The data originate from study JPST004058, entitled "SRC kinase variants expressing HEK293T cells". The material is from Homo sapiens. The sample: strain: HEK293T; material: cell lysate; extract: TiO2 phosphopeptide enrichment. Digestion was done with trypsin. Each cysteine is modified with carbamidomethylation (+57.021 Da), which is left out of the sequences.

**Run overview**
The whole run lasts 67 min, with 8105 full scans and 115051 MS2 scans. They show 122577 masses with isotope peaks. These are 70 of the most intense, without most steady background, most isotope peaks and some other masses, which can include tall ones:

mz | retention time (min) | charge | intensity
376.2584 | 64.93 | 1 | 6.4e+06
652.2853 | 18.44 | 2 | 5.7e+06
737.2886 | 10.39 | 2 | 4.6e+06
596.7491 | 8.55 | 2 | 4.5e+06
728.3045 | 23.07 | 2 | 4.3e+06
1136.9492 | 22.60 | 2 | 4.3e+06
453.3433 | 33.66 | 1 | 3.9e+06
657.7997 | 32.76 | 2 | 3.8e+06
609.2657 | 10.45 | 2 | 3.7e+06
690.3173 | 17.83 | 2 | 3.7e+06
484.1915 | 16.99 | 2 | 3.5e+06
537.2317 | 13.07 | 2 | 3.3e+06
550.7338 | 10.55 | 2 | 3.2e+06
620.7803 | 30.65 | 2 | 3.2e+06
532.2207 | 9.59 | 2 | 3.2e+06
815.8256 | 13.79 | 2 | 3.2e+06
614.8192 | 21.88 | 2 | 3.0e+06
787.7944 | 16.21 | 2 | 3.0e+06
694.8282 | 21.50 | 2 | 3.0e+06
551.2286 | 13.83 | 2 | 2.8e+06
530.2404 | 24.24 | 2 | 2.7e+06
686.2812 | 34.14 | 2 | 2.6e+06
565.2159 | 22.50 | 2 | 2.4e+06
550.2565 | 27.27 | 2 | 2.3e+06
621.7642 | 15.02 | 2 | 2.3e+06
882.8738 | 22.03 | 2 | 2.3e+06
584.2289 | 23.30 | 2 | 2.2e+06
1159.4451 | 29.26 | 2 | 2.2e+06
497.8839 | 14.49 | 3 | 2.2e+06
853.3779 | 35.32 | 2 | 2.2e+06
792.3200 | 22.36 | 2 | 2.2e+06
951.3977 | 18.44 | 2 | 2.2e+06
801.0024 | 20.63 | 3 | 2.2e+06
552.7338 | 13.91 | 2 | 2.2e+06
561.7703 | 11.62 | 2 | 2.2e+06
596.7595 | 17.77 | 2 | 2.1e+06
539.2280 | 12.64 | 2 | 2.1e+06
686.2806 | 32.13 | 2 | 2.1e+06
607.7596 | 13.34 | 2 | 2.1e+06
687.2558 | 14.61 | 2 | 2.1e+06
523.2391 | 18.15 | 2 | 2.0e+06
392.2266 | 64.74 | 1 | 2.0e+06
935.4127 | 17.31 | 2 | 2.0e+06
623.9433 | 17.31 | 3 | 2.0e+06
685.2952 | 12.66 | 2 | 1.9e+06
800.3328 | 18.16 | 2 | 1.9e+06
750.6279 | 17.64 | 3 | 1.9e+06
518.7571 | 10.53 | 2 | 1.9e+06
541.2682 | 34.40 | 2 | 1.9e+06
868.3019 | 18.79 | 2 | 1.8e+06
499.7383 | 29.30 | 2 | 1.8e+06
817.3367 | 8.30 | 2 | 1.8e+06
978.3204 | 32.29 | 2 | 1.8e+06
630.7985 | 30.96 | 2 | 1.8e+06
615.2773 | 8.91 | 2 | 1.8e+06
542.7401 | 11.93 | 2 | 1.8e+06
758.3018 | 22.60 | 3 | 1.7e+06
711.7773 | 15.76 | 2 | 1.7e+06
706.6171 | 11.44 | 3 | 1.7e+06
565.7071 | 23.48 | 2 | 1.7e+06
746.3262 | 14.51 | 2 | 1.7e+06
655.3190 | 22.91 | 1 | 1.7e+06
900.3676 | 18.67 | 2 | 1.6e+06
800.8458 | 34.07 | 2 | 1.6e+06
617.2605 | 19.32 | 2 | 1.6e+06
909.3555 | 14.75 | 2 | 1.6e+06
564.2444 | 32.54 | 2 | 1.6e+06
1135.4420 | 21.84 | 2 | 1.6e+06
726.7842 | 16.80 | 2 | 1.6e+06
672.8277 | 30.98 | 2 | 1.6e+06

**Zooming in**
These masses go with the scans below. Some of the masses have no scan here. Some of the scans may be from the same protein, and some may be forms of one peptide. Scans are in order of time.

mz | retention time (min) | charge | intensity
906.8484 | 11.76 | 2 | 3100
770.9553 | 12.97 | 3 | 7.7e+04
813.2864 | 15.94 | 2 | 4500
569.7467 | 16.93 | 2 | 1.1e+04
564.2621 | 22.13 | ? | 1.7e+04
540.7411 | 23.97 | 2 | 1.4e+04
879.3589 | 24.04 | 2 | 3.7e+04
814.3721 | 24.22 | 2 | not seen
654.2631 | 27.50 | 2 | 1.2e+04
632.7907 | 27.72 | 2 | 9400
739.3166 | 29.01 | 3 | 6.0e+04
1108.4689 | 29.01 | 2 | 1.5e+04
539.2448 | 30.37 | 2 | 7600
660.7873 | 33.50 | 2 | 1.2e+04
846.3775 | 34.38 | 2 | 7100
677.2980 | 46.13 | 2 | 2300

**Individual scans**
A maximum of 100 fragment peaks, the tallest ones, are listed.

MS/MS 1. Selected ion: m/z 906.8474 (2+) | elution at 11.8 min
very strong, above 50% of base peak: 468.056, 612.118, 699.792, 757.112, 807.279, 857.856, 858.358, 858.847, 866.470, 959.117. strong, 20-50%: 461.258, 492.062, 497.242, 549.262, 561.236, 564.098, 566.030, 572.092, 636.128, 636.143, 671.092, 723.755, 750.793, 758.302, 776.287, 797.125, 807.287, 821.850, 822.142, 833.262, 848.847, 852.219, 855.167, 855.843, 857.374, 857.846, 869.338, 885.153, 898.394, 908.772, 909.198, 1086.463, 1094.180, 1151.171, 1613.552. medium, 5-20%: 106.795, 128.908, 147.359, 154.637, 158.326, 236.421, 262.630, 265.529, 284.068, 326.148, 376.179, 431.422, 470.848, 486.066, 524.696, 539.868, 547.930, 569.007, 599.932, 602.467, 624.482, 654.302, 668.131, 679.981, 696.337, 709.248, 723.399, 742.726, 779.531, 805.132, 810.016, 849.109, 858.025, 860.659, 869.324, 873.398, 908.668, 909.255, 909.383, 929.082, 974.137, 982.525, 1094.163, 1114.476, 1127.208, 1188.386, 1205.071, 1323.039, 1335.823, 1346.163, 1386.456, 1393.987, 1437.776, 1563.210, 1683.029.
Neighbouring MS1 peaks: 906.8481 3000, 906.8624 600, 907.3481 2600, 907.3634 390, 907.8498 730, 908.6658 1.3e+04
First choice: AKPPS(ph)S(ph)SSTCTDSATR
Confidence: 10%
Other candidates: AKPPS(ph)SSS(ph)TCTDSATR, probability 10%; AKPPS(ph)SS(ph)STCTDSATR, probability 5%
Too few site-determining ions to place the modification firmly.
From: Dysbindin (DTNBP1, Q96EV8), if the peptide is right
Marked peaks under the best match: [(549.26, "y(5)"), (1613.55, "y(14)"), (807.28, "y(14)(2+)"), (561.24, "b(5)"), (758.30, "y(14)-H3PO4(2+)"), (857.86, "parent-H3PO4(2+)"), (858.36, "parent-H3PO4(2+) M+1")]

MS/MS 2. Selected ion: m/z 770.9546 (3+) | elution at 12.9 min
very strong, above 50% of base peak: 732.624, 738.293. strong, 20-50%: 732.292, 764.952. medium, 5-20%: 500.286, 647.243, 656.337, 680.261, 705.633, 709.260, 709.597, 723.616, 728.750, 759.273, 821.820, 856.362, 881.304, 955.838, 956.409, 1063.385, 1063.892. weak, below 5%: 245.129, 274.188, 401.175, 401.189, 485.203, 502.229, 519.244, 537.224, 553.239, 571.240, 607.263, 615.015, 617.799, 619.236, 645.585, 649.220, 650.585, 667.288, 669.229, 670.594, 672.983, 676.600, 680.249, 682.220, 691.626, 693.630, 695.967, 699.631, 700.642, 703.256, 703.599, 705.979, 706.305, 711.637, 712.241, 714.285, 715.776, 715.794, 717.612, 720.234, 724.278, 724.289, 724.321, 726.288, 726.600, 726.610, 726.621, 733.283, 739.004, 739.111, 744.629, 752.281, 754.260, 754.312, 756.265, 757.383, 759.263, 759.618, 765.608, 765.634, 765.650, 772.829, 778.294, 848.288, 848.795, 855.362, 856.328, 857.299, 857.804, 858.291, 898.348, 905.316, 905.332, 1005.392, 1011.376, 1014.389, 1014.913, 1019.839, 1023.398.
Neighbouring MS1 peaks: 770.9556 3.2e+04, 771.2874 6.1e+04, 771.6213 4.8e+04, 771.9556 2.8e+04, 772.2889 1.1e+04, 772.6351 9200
First choice: ERDTS(ph)PDKGELVS(ph)DEEEDT
Confidence: 75%
Other candidates: ERDTS(ph)PDKGELVSDEEEDT(ph), probability 15%
Too few site-determining ions to place the modification firmly.
From: TBC1 domain family member 2B (TBC1D2B, Q9UPU7)
Marked peaks under the best match: [(715.78, "y(12)(2+)"), (821.82, "y(14)(2+)"), (905.32, "y(15)(2+)"), (955.84, "y(16)(2+)"), (401.18, "b(3)"), (502.23, "b(4)"), (669.23, "b(5)"), (881.30, "b(7)"), (905.33, "y(8)-H3PO4"), (724.32, "y(13)-H3PO4(2+)"), (772.83, "y(14)-H3PO4(2+)"), (856.33, "y(15)-H3PO4(2+)"), (485.20, "b(4)-NH3"), (571.24, "b(5)-H3PO4"), (738.29, "parent-H3PO4(3+)"), (764.95, "parent-H2O(3+)")]

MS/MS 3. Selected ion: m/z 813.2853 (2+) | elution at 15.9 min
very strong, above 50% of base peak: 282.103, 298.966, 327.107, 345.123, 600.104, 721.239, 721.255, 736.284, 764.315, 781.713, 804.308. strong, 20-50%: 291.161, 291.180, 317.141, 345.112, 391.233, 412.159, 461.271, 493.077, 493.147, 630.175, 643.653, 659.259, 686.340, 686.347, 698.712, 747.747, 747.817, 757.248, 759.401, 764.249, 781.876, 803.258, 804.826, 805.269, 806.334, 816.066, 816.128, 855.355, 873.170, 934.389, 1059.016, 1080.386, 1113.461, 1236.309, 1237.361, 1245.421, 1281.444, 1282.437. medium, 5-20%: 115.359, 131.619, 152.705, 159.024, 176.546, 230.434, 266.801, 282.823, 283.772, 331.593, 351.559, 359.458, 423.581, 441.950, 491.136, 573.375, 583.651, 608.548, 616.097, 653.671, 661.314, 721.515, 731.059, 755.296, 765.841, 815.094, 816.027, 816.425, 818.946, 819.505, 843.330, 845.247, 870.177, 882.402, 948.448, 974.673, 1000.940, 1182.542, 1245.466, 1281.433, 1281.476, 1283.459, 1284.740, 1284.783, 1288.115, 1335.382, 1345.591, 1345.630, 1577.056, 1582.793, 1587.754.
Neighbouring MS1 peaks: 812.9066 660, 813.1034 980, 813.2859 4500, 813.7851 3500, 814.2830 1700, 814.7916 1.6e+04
First choice: PSCPY(ph)CCCAVGSK
Confidence: 50%
Other candidates: none
From: Protein HIRA (HIRA, P54198), if the peptide is right
Marked peaks: [(291.16, "y(3)"), (461.27, "y(5)"), (1281.44, "y(10)"), (721.24, "y(11)(2+)"), (345.12, "b(3)"), (764.32, "y(7)-NH3"), (327.11, "b(3)-H2O"), (1282.44, "y(10) M+1")]

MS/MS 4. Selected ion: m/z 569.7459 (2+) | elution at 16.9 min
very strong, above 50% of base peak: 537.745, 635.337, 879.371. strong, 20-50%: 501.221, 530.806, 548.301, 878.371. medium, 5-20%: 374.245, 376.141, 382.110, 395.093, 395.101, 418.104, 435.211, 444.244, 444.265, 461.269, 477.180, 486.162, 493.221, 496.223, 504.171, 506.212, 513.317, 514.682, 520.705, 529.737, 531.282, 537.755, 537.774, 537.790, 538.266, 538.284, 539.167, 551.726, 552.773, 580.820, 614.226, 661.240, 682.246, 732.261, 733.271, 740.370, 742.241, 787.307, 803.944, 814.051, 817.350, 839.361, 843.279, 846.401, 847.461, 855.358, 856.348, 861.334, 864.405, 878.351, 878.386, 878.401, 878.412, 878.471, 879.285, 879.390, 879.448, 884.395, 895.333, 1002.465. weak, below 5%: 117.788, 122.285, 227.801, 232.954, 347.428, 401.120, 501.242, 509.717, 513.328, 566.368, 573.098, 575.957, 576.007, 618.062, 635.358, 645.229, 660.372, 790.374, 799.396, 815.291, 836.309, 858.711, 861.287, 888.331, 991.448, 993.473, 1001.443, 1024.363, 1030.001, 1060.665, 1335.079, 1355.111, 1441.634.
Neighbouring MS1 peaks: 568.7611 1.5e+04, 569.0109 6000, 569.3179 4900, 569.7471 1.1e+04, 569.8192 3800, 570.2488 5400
First choice: M(ox)IY(ph)SSSNLK
Confidence: 99%
Other candidates: none
From: RNA-binding protein 27 (RBM27, Q9P2N5)
Marked peaks: [(374.25, "y(3)"), (461.27, "y(4)"), (548.30, "y(5)"), (635.34, "y(6)"), (878.37, "y(7)"), (991.45, "y(8)"), (496.22, "y(8)(2+)"), (879.29, "b(7)"), (444.24, "y(4)-NH3"), (531.28, "y(5)-NH3"), (861.33, "y(7)-NH3"), (815.29, "b(7)-CH4SO"), (861.29, "b(7)-H2O"), (537.75, "parent-CH4SO(2+)")]

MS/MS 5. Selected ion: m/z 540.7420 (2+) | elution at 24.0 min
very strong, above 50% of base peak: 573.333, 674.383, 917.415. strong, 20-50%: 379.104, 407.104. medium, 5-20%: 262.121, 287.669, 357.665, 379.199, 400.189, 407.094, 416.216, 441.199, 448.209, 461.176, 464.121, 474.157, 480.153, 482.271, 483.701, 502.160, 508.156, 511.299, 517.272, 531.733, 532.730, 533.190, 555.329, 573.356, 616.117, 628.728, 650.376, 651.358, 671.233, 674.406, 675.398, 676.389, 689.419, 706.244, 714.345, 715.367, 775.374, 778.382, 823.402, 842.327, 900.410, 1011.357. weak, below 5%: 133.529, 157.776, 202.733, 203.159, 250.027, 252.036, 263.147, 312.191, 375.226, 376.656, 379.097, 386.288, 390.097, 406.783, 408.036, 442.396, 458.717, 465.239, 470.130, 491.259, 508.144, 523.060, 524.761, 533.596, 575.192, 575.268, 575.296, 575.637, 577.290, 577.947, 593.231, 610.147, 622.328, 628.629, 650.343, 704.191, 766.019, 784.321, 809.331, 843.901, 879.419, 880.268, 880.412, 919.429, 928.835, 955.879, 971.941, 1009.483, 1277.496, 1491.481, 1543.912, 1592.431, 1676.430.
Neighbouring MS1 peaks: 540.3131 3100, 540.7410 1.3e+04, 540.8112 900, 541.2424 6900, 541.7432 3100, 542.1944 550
First choice: YY(ph)TPTISR
Confidence: 90%
Other candidates: none
From: Proteasome subunit beta type-2 (PSMB2, P49721)
Marked peaks: [(573.33, "y(5)"), (674.38, "y(6)"), (917.42, "y(7)"), (407.10, "b(2)"), (508.14, "b(3)"), (706.24, "b(5)"), (555.33, "y(5)-H2O"), (379.10, "a(2)"), (480.15, "a(3)"), (531.73, "parent-H2O(2+)"), (312.19, "int PTI")]

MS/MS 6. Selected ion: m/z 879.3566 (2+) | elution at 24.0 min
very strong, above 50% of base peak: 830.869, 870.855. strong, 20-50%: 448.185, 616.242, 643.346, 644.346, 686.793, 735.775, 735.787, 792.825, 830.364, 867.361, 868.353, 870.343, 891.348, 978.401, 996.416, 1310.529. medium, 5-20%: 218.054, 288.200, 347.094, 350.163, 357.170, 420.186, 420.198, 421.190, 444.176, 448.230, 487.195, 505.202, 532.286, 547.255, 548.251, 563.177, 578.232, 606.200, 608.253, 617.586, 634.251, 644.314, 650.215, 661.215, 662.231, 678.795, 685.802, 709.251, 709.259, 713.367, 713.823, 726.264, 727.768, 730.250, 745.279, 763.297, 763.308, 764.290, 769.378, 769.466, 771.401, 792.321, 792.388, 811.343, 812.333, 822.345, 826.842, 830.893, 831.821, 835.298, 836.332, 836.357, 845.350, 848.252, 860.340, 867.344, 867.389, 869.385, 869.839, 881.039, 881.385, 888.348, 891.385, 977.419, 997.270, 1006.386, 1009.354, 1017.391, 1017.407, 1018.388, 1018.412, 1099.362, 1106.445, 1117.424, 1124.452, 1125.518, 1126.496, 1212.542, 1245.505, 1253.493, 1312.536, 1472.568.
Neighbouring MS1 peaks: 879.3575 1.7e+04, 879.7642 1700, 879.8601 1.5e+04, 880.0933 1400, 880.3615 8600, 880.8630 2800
First choice: SSLCGEEQGS(ph)PEELR
Confidence: 99%
Other candidates: none
From: Kinesin-like protein KIF7 (KIF7, Q2M1P5)
Marked peaks: [(288.20, "y(2)"), (643.35, "y(5)"), (867.36, "y(7)"), (1124.45, "y(9)"), (1253.49, "y(10)"), (1310.53, "y(11)"), (735.79, "y(12)(2+)"), (792.32, "y(13)(2+)"), (448.19, "b(4)"), (505.20, "b(5)"), (634.25, "b(6)"), (763.30, "b(7)"), (891.35, "b(8)"), (769.38, "y(7)-H3PO4"), (977.42, "y(8)-H2O"), (978.40, "y(8)-NH3"), (1106.45, "y(9)-H2O"), (1212.54, "y(11)-H3PO4"), (686.79, "y(12)-H3PO4(2+)"), (826.84, "y(14)-H2O(2+)"), (487.20, "b(5)-H2O"), (616.24, "b(6)-H2O"), (745.28, "b(7)-H2O"), (1017.39, "b(10)-H3PO4"), (830.36, "parent-H3PO4(2+)"), (870.34, "parent-H2O(2+)"), (870.86, "parent-NH3(2+)"), (1018.39, "b(10)-H3PO4 M+1")]

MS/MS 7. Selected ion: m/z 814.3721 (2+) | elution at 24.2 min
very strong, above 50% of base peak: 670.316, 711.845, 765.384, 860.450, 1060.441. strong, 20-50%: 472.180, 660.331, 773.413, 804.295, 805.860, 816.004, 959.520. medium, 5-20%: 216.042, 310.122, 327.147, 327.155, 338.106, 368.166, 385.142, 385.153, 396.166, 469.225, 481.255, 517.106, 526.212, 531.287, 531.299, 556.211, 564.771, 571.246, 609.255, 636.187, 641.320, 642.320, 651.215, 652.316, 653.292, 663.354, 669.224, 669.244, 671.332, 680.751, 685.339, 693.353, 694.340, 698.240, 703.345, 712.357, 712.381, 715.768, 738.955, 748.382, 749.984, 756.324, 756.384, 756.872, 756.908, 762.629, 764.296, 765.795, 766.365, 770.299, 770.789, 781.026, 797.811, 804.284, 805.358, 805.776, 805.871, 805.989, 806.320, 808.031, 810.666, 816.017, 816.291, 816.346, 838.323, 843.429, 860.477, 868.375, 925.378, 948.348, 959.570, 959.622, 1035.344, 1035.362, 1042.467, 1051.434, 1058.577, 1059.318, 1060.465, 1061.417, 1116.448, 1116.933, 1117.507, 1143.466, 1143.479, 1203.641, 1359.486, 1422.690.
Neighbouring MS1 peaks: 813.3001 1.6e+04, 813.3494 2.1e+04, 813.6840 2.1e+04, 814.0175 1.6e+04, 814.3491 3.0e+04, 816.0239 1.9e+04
First choice: SGS(ph)NGSVVSLEQQQK
Confidence: 55%
Other candidates: S(ph)GSNGSVVSLEQQQK, probability 35%; SGSNGS(ph)VVSLEQQQK, probability 10%
Too few site-determining ions to place the modification firmly.
From: Kinesin-like protein KIF7 (KIF7, Q2M1P5)
Marked peaks under the best match: [(531.29, "y(4)"), (660.33, "y(5)"), (773.41, "y(6)"), (860.45, "y(7)"), (959.52, "y(8)"), (1058.58, "y(9)"), (669.22, "b(7)"), (642.32, "y(5)-H2O"), (756.38, "y(6)-NH3"), (843.43, "y(7)-NH3"), (693.35, "y(13)-H3PO4(2+)"), (385.14, "b(5)-H3PO4"), (472.18, "b(6)-H3PO4"), (571.25, "b(7)-H3PO4"), (651.22, "b(7)-H2O"), (670.32, "b(8)-H3PO4"), (765.38, "parent-H3PO4(2+)"), (805.36, "parent-H2O(2+)"), (805.86, "parent-NH3(2+)")]

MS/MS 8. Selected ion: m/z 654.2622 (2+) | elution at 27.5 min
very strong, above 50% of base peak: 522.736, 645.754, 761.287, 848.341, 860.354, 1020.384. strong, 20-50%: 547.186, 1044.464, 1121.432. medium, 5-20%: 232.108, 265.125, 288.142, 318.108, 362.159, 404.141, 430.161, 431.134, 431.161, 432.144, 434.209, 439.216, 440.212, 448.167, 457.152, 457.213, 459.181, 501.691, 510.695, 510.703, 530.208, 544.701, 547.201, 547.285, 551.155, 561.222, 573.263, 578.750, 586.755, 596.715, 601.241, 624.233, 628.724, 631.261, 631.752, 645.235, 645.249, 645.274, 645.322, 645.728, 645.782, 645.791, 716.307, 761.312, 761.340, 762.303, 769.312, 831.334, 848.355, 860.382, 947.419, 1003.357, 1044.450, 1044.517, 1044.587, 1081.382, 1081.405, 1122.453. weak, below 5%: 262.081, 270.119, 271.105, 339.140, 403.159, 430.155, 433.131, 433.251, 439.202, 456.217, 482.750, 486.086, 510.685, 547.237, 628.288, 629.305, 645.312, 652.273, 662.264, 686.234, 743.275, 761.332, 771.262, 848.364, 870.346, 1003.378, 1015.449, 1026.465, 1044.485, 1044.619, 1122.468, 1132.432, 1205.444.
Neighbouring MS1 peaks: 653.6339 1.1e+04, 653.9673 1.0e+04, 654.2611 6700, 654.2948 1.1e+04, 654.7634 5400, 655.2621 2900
First choice: WTCVDVY(ph)ER
Confidence: 99%
Other candidates: none
From: TSC22 domain family protein 4 (TSC22D4, Q9Y3Q8)
Marked peaks: [(547.19, "y(3)"), (761.29, "y(5)"), (860.35, "y(6)"), (1020.38, "y(7)"), (510.70, "y(7)(2+)"), (1121.43, "y(8)"), (561.22, "y(8)(2+)"), (448.17, "b(3)"), (547.24, "b(4)"), (662.26, "b(5)"), (761.33, "b(6)"), (743.28, "y(5)-H2O"), (1003.36, "y(7)-NH3"), (501.69, "y(7)-H2O(2+)"), (270.12, "b(2)-H2O"), (430.16, "b(3)-H2O"), (645.25, "parent-H2O(2+)"), (645.75, "parent-NH3(2+)")]

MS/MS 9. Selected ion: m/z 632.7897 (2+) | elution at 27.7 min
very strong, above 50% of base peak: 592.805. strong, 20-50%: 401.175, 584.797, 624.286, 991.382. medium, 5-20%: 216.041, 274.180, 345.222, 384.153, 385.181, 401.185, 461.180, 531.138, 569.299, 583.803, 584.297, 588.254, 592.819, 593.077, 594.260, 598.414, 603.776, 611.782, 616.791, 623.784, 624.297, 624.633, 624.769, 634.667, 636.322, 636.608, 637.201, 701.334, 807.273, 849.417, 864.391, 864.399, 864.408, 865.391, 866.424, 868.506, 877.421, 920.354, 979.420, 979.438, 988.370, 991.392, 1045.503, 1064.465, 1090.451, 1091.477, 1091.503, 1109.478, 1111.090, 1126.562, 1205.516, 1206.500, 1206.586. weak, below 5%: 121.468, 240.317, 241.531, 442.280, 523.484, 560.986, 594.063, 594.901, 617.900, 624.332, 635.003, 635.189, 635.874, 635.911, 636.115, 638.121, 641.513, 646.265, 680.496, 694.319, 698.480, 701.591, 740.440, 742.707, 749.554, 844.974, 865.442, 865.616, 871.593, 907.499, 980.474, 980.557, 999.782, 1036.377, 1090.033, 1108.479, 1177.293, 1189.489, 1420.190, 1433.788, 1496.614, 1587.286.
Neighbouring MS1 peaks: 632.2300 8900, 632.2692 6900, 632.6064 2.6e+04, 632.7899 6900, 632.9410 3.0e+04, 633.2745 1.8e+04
First choice: REDYLY(ph)AVR
Confidence: 99%
Other candidates: none
From: NADH dehydrogenase [ubiquinone] 1 subunit C2 (NDUFC2, O95298) (or a close relative)
Marked peaks: [(345.22, "y(3)"), (588.25, "y(4)"), (701.33, "y(5)"), (864.40, "y(6)"), (979.42, "y(7)"), (1108.48, "y(8)"), (401.18, "b(3)"), (920.35, "b(6)"), (991.39, "b(7)"), (1090.45, "b(8)"), (384.15, "b(3)-NH3"), (583.80, "parent-H3PO4(2+)"), (623.78, "parent-H2O(2+)"), (624.29, "parent-NH3(2+)"), (216.04, "Imm-Y(ph)")]

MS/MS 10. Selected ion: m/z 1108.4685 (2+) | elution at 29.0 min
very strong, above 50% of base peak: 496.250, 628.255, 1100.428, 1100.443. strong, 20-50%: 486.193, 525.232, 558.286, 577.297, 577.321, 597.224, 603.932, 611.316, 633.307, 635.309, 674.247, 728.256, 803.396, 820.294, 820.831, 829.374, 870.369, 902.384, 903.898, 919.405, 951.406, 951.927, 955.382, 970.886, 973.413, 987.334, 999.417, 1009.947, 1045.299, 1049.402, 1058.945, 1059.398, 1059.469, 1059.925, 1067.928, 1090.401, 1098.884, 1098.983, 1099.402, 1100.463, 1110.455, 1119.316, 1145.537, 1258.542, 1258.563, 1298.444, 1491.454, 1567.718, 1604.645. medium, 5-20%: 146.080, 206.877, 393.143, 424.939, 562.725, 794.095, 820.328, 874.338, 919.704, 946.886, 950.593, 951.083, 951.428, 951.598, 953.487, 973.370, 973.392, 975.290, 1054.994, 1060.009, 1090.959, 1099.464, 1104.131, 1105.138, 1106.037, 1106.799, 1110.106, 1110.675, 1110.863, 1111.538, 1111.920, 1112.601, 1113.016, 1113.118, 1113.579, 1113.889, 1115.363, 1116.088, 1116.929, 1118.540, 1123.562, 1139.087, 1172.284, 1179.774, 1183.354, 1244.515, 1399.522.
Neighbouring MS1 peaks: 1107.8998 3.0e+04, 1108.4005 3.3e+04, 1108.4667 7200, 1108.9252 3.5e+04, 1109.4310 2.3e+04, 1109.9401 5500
First choice: AEDPSQPDSAGY(ph)TALHYASR
Confidence: 85%
Other candidates: none
From: Ankyrin repeat domain-containing protein 39 (ANKRD39, Q53RE8)
Marked peaks: [(496.25, "y(4)"), (633.31, "y(5)"), (902.38, "y(16)(2+)"), (628.26, "b(6)"), (1298.44, "b(12)"), (999.42, "y(18)-H2O(2+)"), (1059.47, "parent-H3PO4(2+)"), (1099.46, "parent-H2O(2+)")]

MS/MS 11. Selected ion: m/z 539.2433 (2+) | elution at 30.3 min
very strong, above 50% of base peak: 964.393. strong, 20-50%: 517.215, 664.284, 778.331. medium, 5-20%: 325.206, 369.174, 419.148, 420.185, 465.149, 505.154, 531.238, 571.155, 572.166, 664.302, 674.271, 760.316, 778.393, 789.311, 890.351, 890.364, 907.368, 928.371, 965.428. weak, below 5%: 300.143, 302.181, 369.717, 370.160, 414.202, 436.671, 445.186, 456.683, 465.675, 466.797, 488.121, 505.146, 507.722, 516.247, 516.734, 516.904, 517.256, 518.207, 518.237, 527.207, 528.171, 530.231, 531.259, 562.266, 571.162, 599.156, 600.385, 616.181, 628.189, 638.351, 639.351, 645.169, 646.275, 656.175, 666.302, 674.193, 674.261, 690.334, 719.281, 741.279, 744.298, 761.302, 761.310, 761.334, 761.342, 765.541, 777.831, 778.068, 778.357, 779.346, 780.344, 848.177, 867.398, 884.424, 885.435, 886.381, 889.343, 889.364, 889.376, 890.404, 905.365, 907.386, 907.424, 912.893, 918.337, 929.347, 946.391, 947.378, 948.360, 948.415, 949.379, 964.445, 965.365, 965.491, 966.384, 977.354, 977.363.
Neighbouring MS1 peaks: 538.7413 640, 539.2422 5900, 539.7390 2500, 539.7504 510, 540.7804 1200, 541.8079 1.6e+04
First choice: LGENFY(ph)VR
Confidence: 99%
Other candidates: none
From: tRNA N(3)-cytidine methyltransferase METTL6 (METTL6, Q8TCB7)
Marked peaks: [(517.22, "y(3)"), (664.28, "y(4)"), (778.33, "y(5)"), (907.37, "y(6)"), (964.39, "y(7)"), (414.20, "b(4)"), (646.28, "y(4)-H2O"), (761.30, "y(5)-NH3"), (889.36, "y(6)-H2O"), (890.35, "y(6)-NH3"), (445.19, "y(6)-H2O(2+)"), (946.39, "y(7)-H2O"), (947.38, "y(7)-NH3"), (530.23, "parent-H2O(2+)"), (505.15, "int NFY(ph)")]

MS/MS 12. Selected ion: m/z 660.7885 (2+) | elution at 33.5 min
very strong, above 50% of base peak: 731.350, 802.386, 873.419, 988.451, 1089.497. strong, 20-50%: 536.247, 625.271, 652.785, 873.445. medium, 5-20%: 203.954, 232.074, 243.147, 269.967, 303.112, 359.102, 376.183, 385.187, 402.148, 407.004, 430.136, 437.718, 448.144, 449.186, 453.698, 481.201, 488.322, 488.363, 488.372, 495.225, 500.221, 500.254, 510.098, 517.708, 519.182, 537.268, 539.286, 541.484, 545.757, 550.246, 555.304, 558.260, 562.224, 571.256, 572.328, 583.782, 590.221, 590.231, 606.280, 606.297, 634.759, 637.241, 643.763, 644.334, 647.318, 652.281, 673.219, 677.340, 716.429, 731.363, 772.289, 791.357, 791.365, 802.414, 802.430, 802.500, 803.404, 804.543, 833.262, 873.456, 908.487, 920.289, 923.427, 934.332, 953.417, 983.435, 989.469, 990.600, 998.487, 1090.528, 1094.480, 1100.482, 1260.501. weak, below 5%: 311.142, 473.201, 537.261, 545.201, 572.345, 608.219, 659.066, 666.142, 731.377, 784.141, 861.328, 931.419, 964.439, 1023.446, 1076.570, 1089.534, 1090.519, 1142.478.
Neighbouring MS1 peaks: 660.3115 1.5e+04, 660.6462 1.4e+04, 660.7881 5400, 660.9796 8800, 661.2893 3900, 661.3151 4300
First choice: ACTDAAY(ph)SLLR
Confidence: 99%
Other candidates: none
From: Kinesin-like protein KIF7 (KIF7, Q2M1P5)
Marked peaks: [(488.32, "y(4)"), (731.35, "y(5)"), (802.39, "y(6)"), (873.42, "y(7)"), (988.45, "y(8)"), (1089.50, "y(9)"), (625.27, "y(10)(2+)"), (232.07, "b(2)"), (448.14, "b(4)"), (519.18, "b(5)"), (590.22, "b(6)"), (833.26, "b(7)"), (920.29, "b(8)"), (536.25, "y(9)-H2O(2+)"), (430.14, "b(4)-H2O"), (652.28, "parent-NH3(2+)")]

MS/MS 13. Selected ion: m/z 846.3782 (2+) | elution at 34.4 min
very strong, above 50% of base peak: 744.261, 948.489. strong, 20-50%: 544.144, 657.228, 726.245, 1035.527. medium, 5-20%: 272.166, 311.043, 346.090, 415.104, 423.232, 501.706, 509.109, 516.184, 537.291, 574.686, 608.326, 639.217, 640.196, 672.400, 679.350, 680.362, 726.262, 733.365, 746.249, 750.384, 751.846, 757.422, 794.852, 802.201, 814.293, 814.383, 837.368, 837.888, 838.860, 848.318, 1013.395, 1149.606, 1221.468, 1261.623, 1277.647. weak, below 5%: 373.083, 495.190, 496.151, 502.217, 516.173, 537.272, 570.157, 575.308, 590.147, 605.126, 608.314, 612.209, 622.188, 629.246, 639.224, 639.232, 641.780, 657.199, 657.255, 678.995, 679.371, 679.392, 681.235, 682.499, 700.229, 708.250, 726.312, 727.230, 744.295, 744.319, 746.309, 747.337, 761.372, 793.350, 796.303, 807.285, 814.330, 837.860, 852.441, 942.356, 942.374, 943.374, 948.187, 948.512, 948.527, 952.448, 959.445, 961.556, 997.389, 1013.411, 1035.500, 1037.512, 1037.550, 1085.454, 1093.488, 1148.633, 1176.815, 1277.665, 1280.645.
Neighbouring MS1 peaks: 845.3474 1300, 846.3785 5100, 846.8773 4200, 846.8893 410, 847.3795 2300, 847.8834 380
First choice: NGY(ph)ELSPTAAANFTR
Confidence: 99%
Other candidates: none
From: Proteasome subunit beta type-2 (PSMB2, P49721)
Marked peaks: [(423.23, "y(3)"), (537.27, "y(4)"), (608.31, "y(5)"), (679.35, "y(6)"), (750.38, "y(7)"), (948.49, "y(9)"), (1035.53, "y(10)"), (1277.65, "y(12)"), (415.10, "b(3)"), (544.14, "b(4)"), (657.23, "b(5)"), (744.26, "b(6)"), (942.36, "b(8)"), (1013.40, "b(9)"), (733.37, "y(7)-NH3"), (751.85, "y(13)-H2O(2+)"), (639.22, "b(5)-H2O"), (640.20, "b(5)-NH3"), (726.25, "b(6)-H2O"), (727.23, "b(6)-NH3"), (837.37, "parent-H2O(2+)"), (837.86, "parent-NH3(2+)")]

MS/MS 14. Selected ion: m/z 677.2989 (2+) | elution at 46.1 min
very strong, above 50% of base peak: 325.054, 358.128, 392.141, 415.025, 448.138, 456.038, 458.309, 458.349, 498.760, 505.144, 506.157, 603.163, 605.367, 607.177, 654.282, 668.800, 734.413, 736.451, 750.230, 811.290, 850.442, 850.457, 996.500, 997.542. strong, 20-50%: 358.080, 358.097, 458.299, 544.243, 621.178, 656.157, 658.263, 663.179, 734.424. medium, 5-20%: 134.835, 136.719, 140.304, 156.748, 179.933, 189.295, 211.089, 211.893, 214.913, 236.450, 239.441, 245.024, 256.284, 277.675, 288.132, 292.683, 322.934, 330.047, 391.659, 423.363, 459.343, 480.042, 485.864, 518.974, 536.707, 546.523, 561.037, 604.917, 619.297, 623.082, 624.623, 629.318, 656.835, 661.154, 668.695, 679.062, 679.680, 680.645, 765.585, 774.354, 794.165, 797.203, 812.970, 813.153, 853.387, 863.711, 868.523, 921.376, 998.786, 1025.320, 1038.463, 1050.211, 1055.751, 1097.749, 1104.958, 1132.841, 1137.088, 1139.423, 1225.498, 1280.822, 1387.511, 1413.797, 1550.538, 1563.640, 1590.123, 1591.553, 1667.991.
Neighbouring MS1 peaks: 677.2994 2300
First choice: GGY(ph)FDEFGIIR
Confidence: 99%
Other candidates: none
From: Glucose-6-phosphate 1-dehydrogenase (G6PD, P11413)
Marked peaks: [(458.31, "y(4)"), (605.37, "y(5)"), (734.42, "y(6)"), (996.50, "y(8)"), (498.76, "y(8)(2+)"), (358.08, "b(3)"), (505.14, "b(4)")]

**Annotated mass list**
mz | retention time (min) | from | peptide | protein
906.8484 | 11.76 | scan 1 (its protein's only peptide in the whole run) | AKPPS(ph)S(ph)SSTCTDSATR (only a guess) | DTNBP1, if the peptide is right (rests on one peptide)
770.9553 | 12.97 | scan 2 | ERDTS(ph)PDKGELVS(ph)DEEEDT (site uncertain) | TBC1D2B
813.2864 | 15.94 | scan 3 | PSCPY(ph)CCCAVGSK (only a guess) | HIRA, if the peptide is right
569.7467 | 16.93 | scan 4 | M(ox)IY(ph)SSSNLK | RBM27
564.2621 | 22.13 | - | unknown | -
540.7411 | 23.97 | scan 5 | YY(ph)TPTISR | PSMB2
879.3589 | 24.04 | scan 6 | SSLCGEEQGS(ph)PEELR | KIF7
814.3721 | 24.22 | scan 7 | SGS(ph)NGSVVSLEQQQK (site uncertain) | KIF7
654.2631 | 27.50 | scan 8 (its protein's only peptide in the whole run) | WTCVDVY(ph)ER | TSC22D4 (rests on one peptide)
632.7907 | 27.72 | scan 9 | REDYLY(ph)AVR | NDUFC2 (or a close relative)
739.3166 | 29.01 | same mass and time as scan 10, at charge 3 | AEDPSQPDSAGY(ph)TALHYASR | ANKRD39
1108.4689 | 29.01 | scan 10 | AEDPSQPDSAGY(ph)TALHYASR | ANKRD39
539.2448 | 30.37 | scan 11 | LGENFY(ph)VR | METTL6
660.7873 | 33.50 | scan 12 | ACTDAAY(ph)SLLR | KIF7
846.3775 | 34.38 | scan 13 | NGY(ph)ELSPTAAANFTR | PSMB2
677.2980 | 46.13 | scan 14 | GGY(ph)FDEFGIIR | G6PD

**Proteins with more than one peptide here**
- Scans 5 and 13: 2 peptides of Proteasome subunit beta type-2 (PSMB2, P49721). These scans cover residues 71-85 and 146-153 of its 201 residues.
- Scans 6, 7 and 12: 3 peptides of Kinesin-like protein KIF7 (KIF7, Q2M1P5). These scans cover residues 414-424, 893-907 and 1280-1294 of its 1343 residues.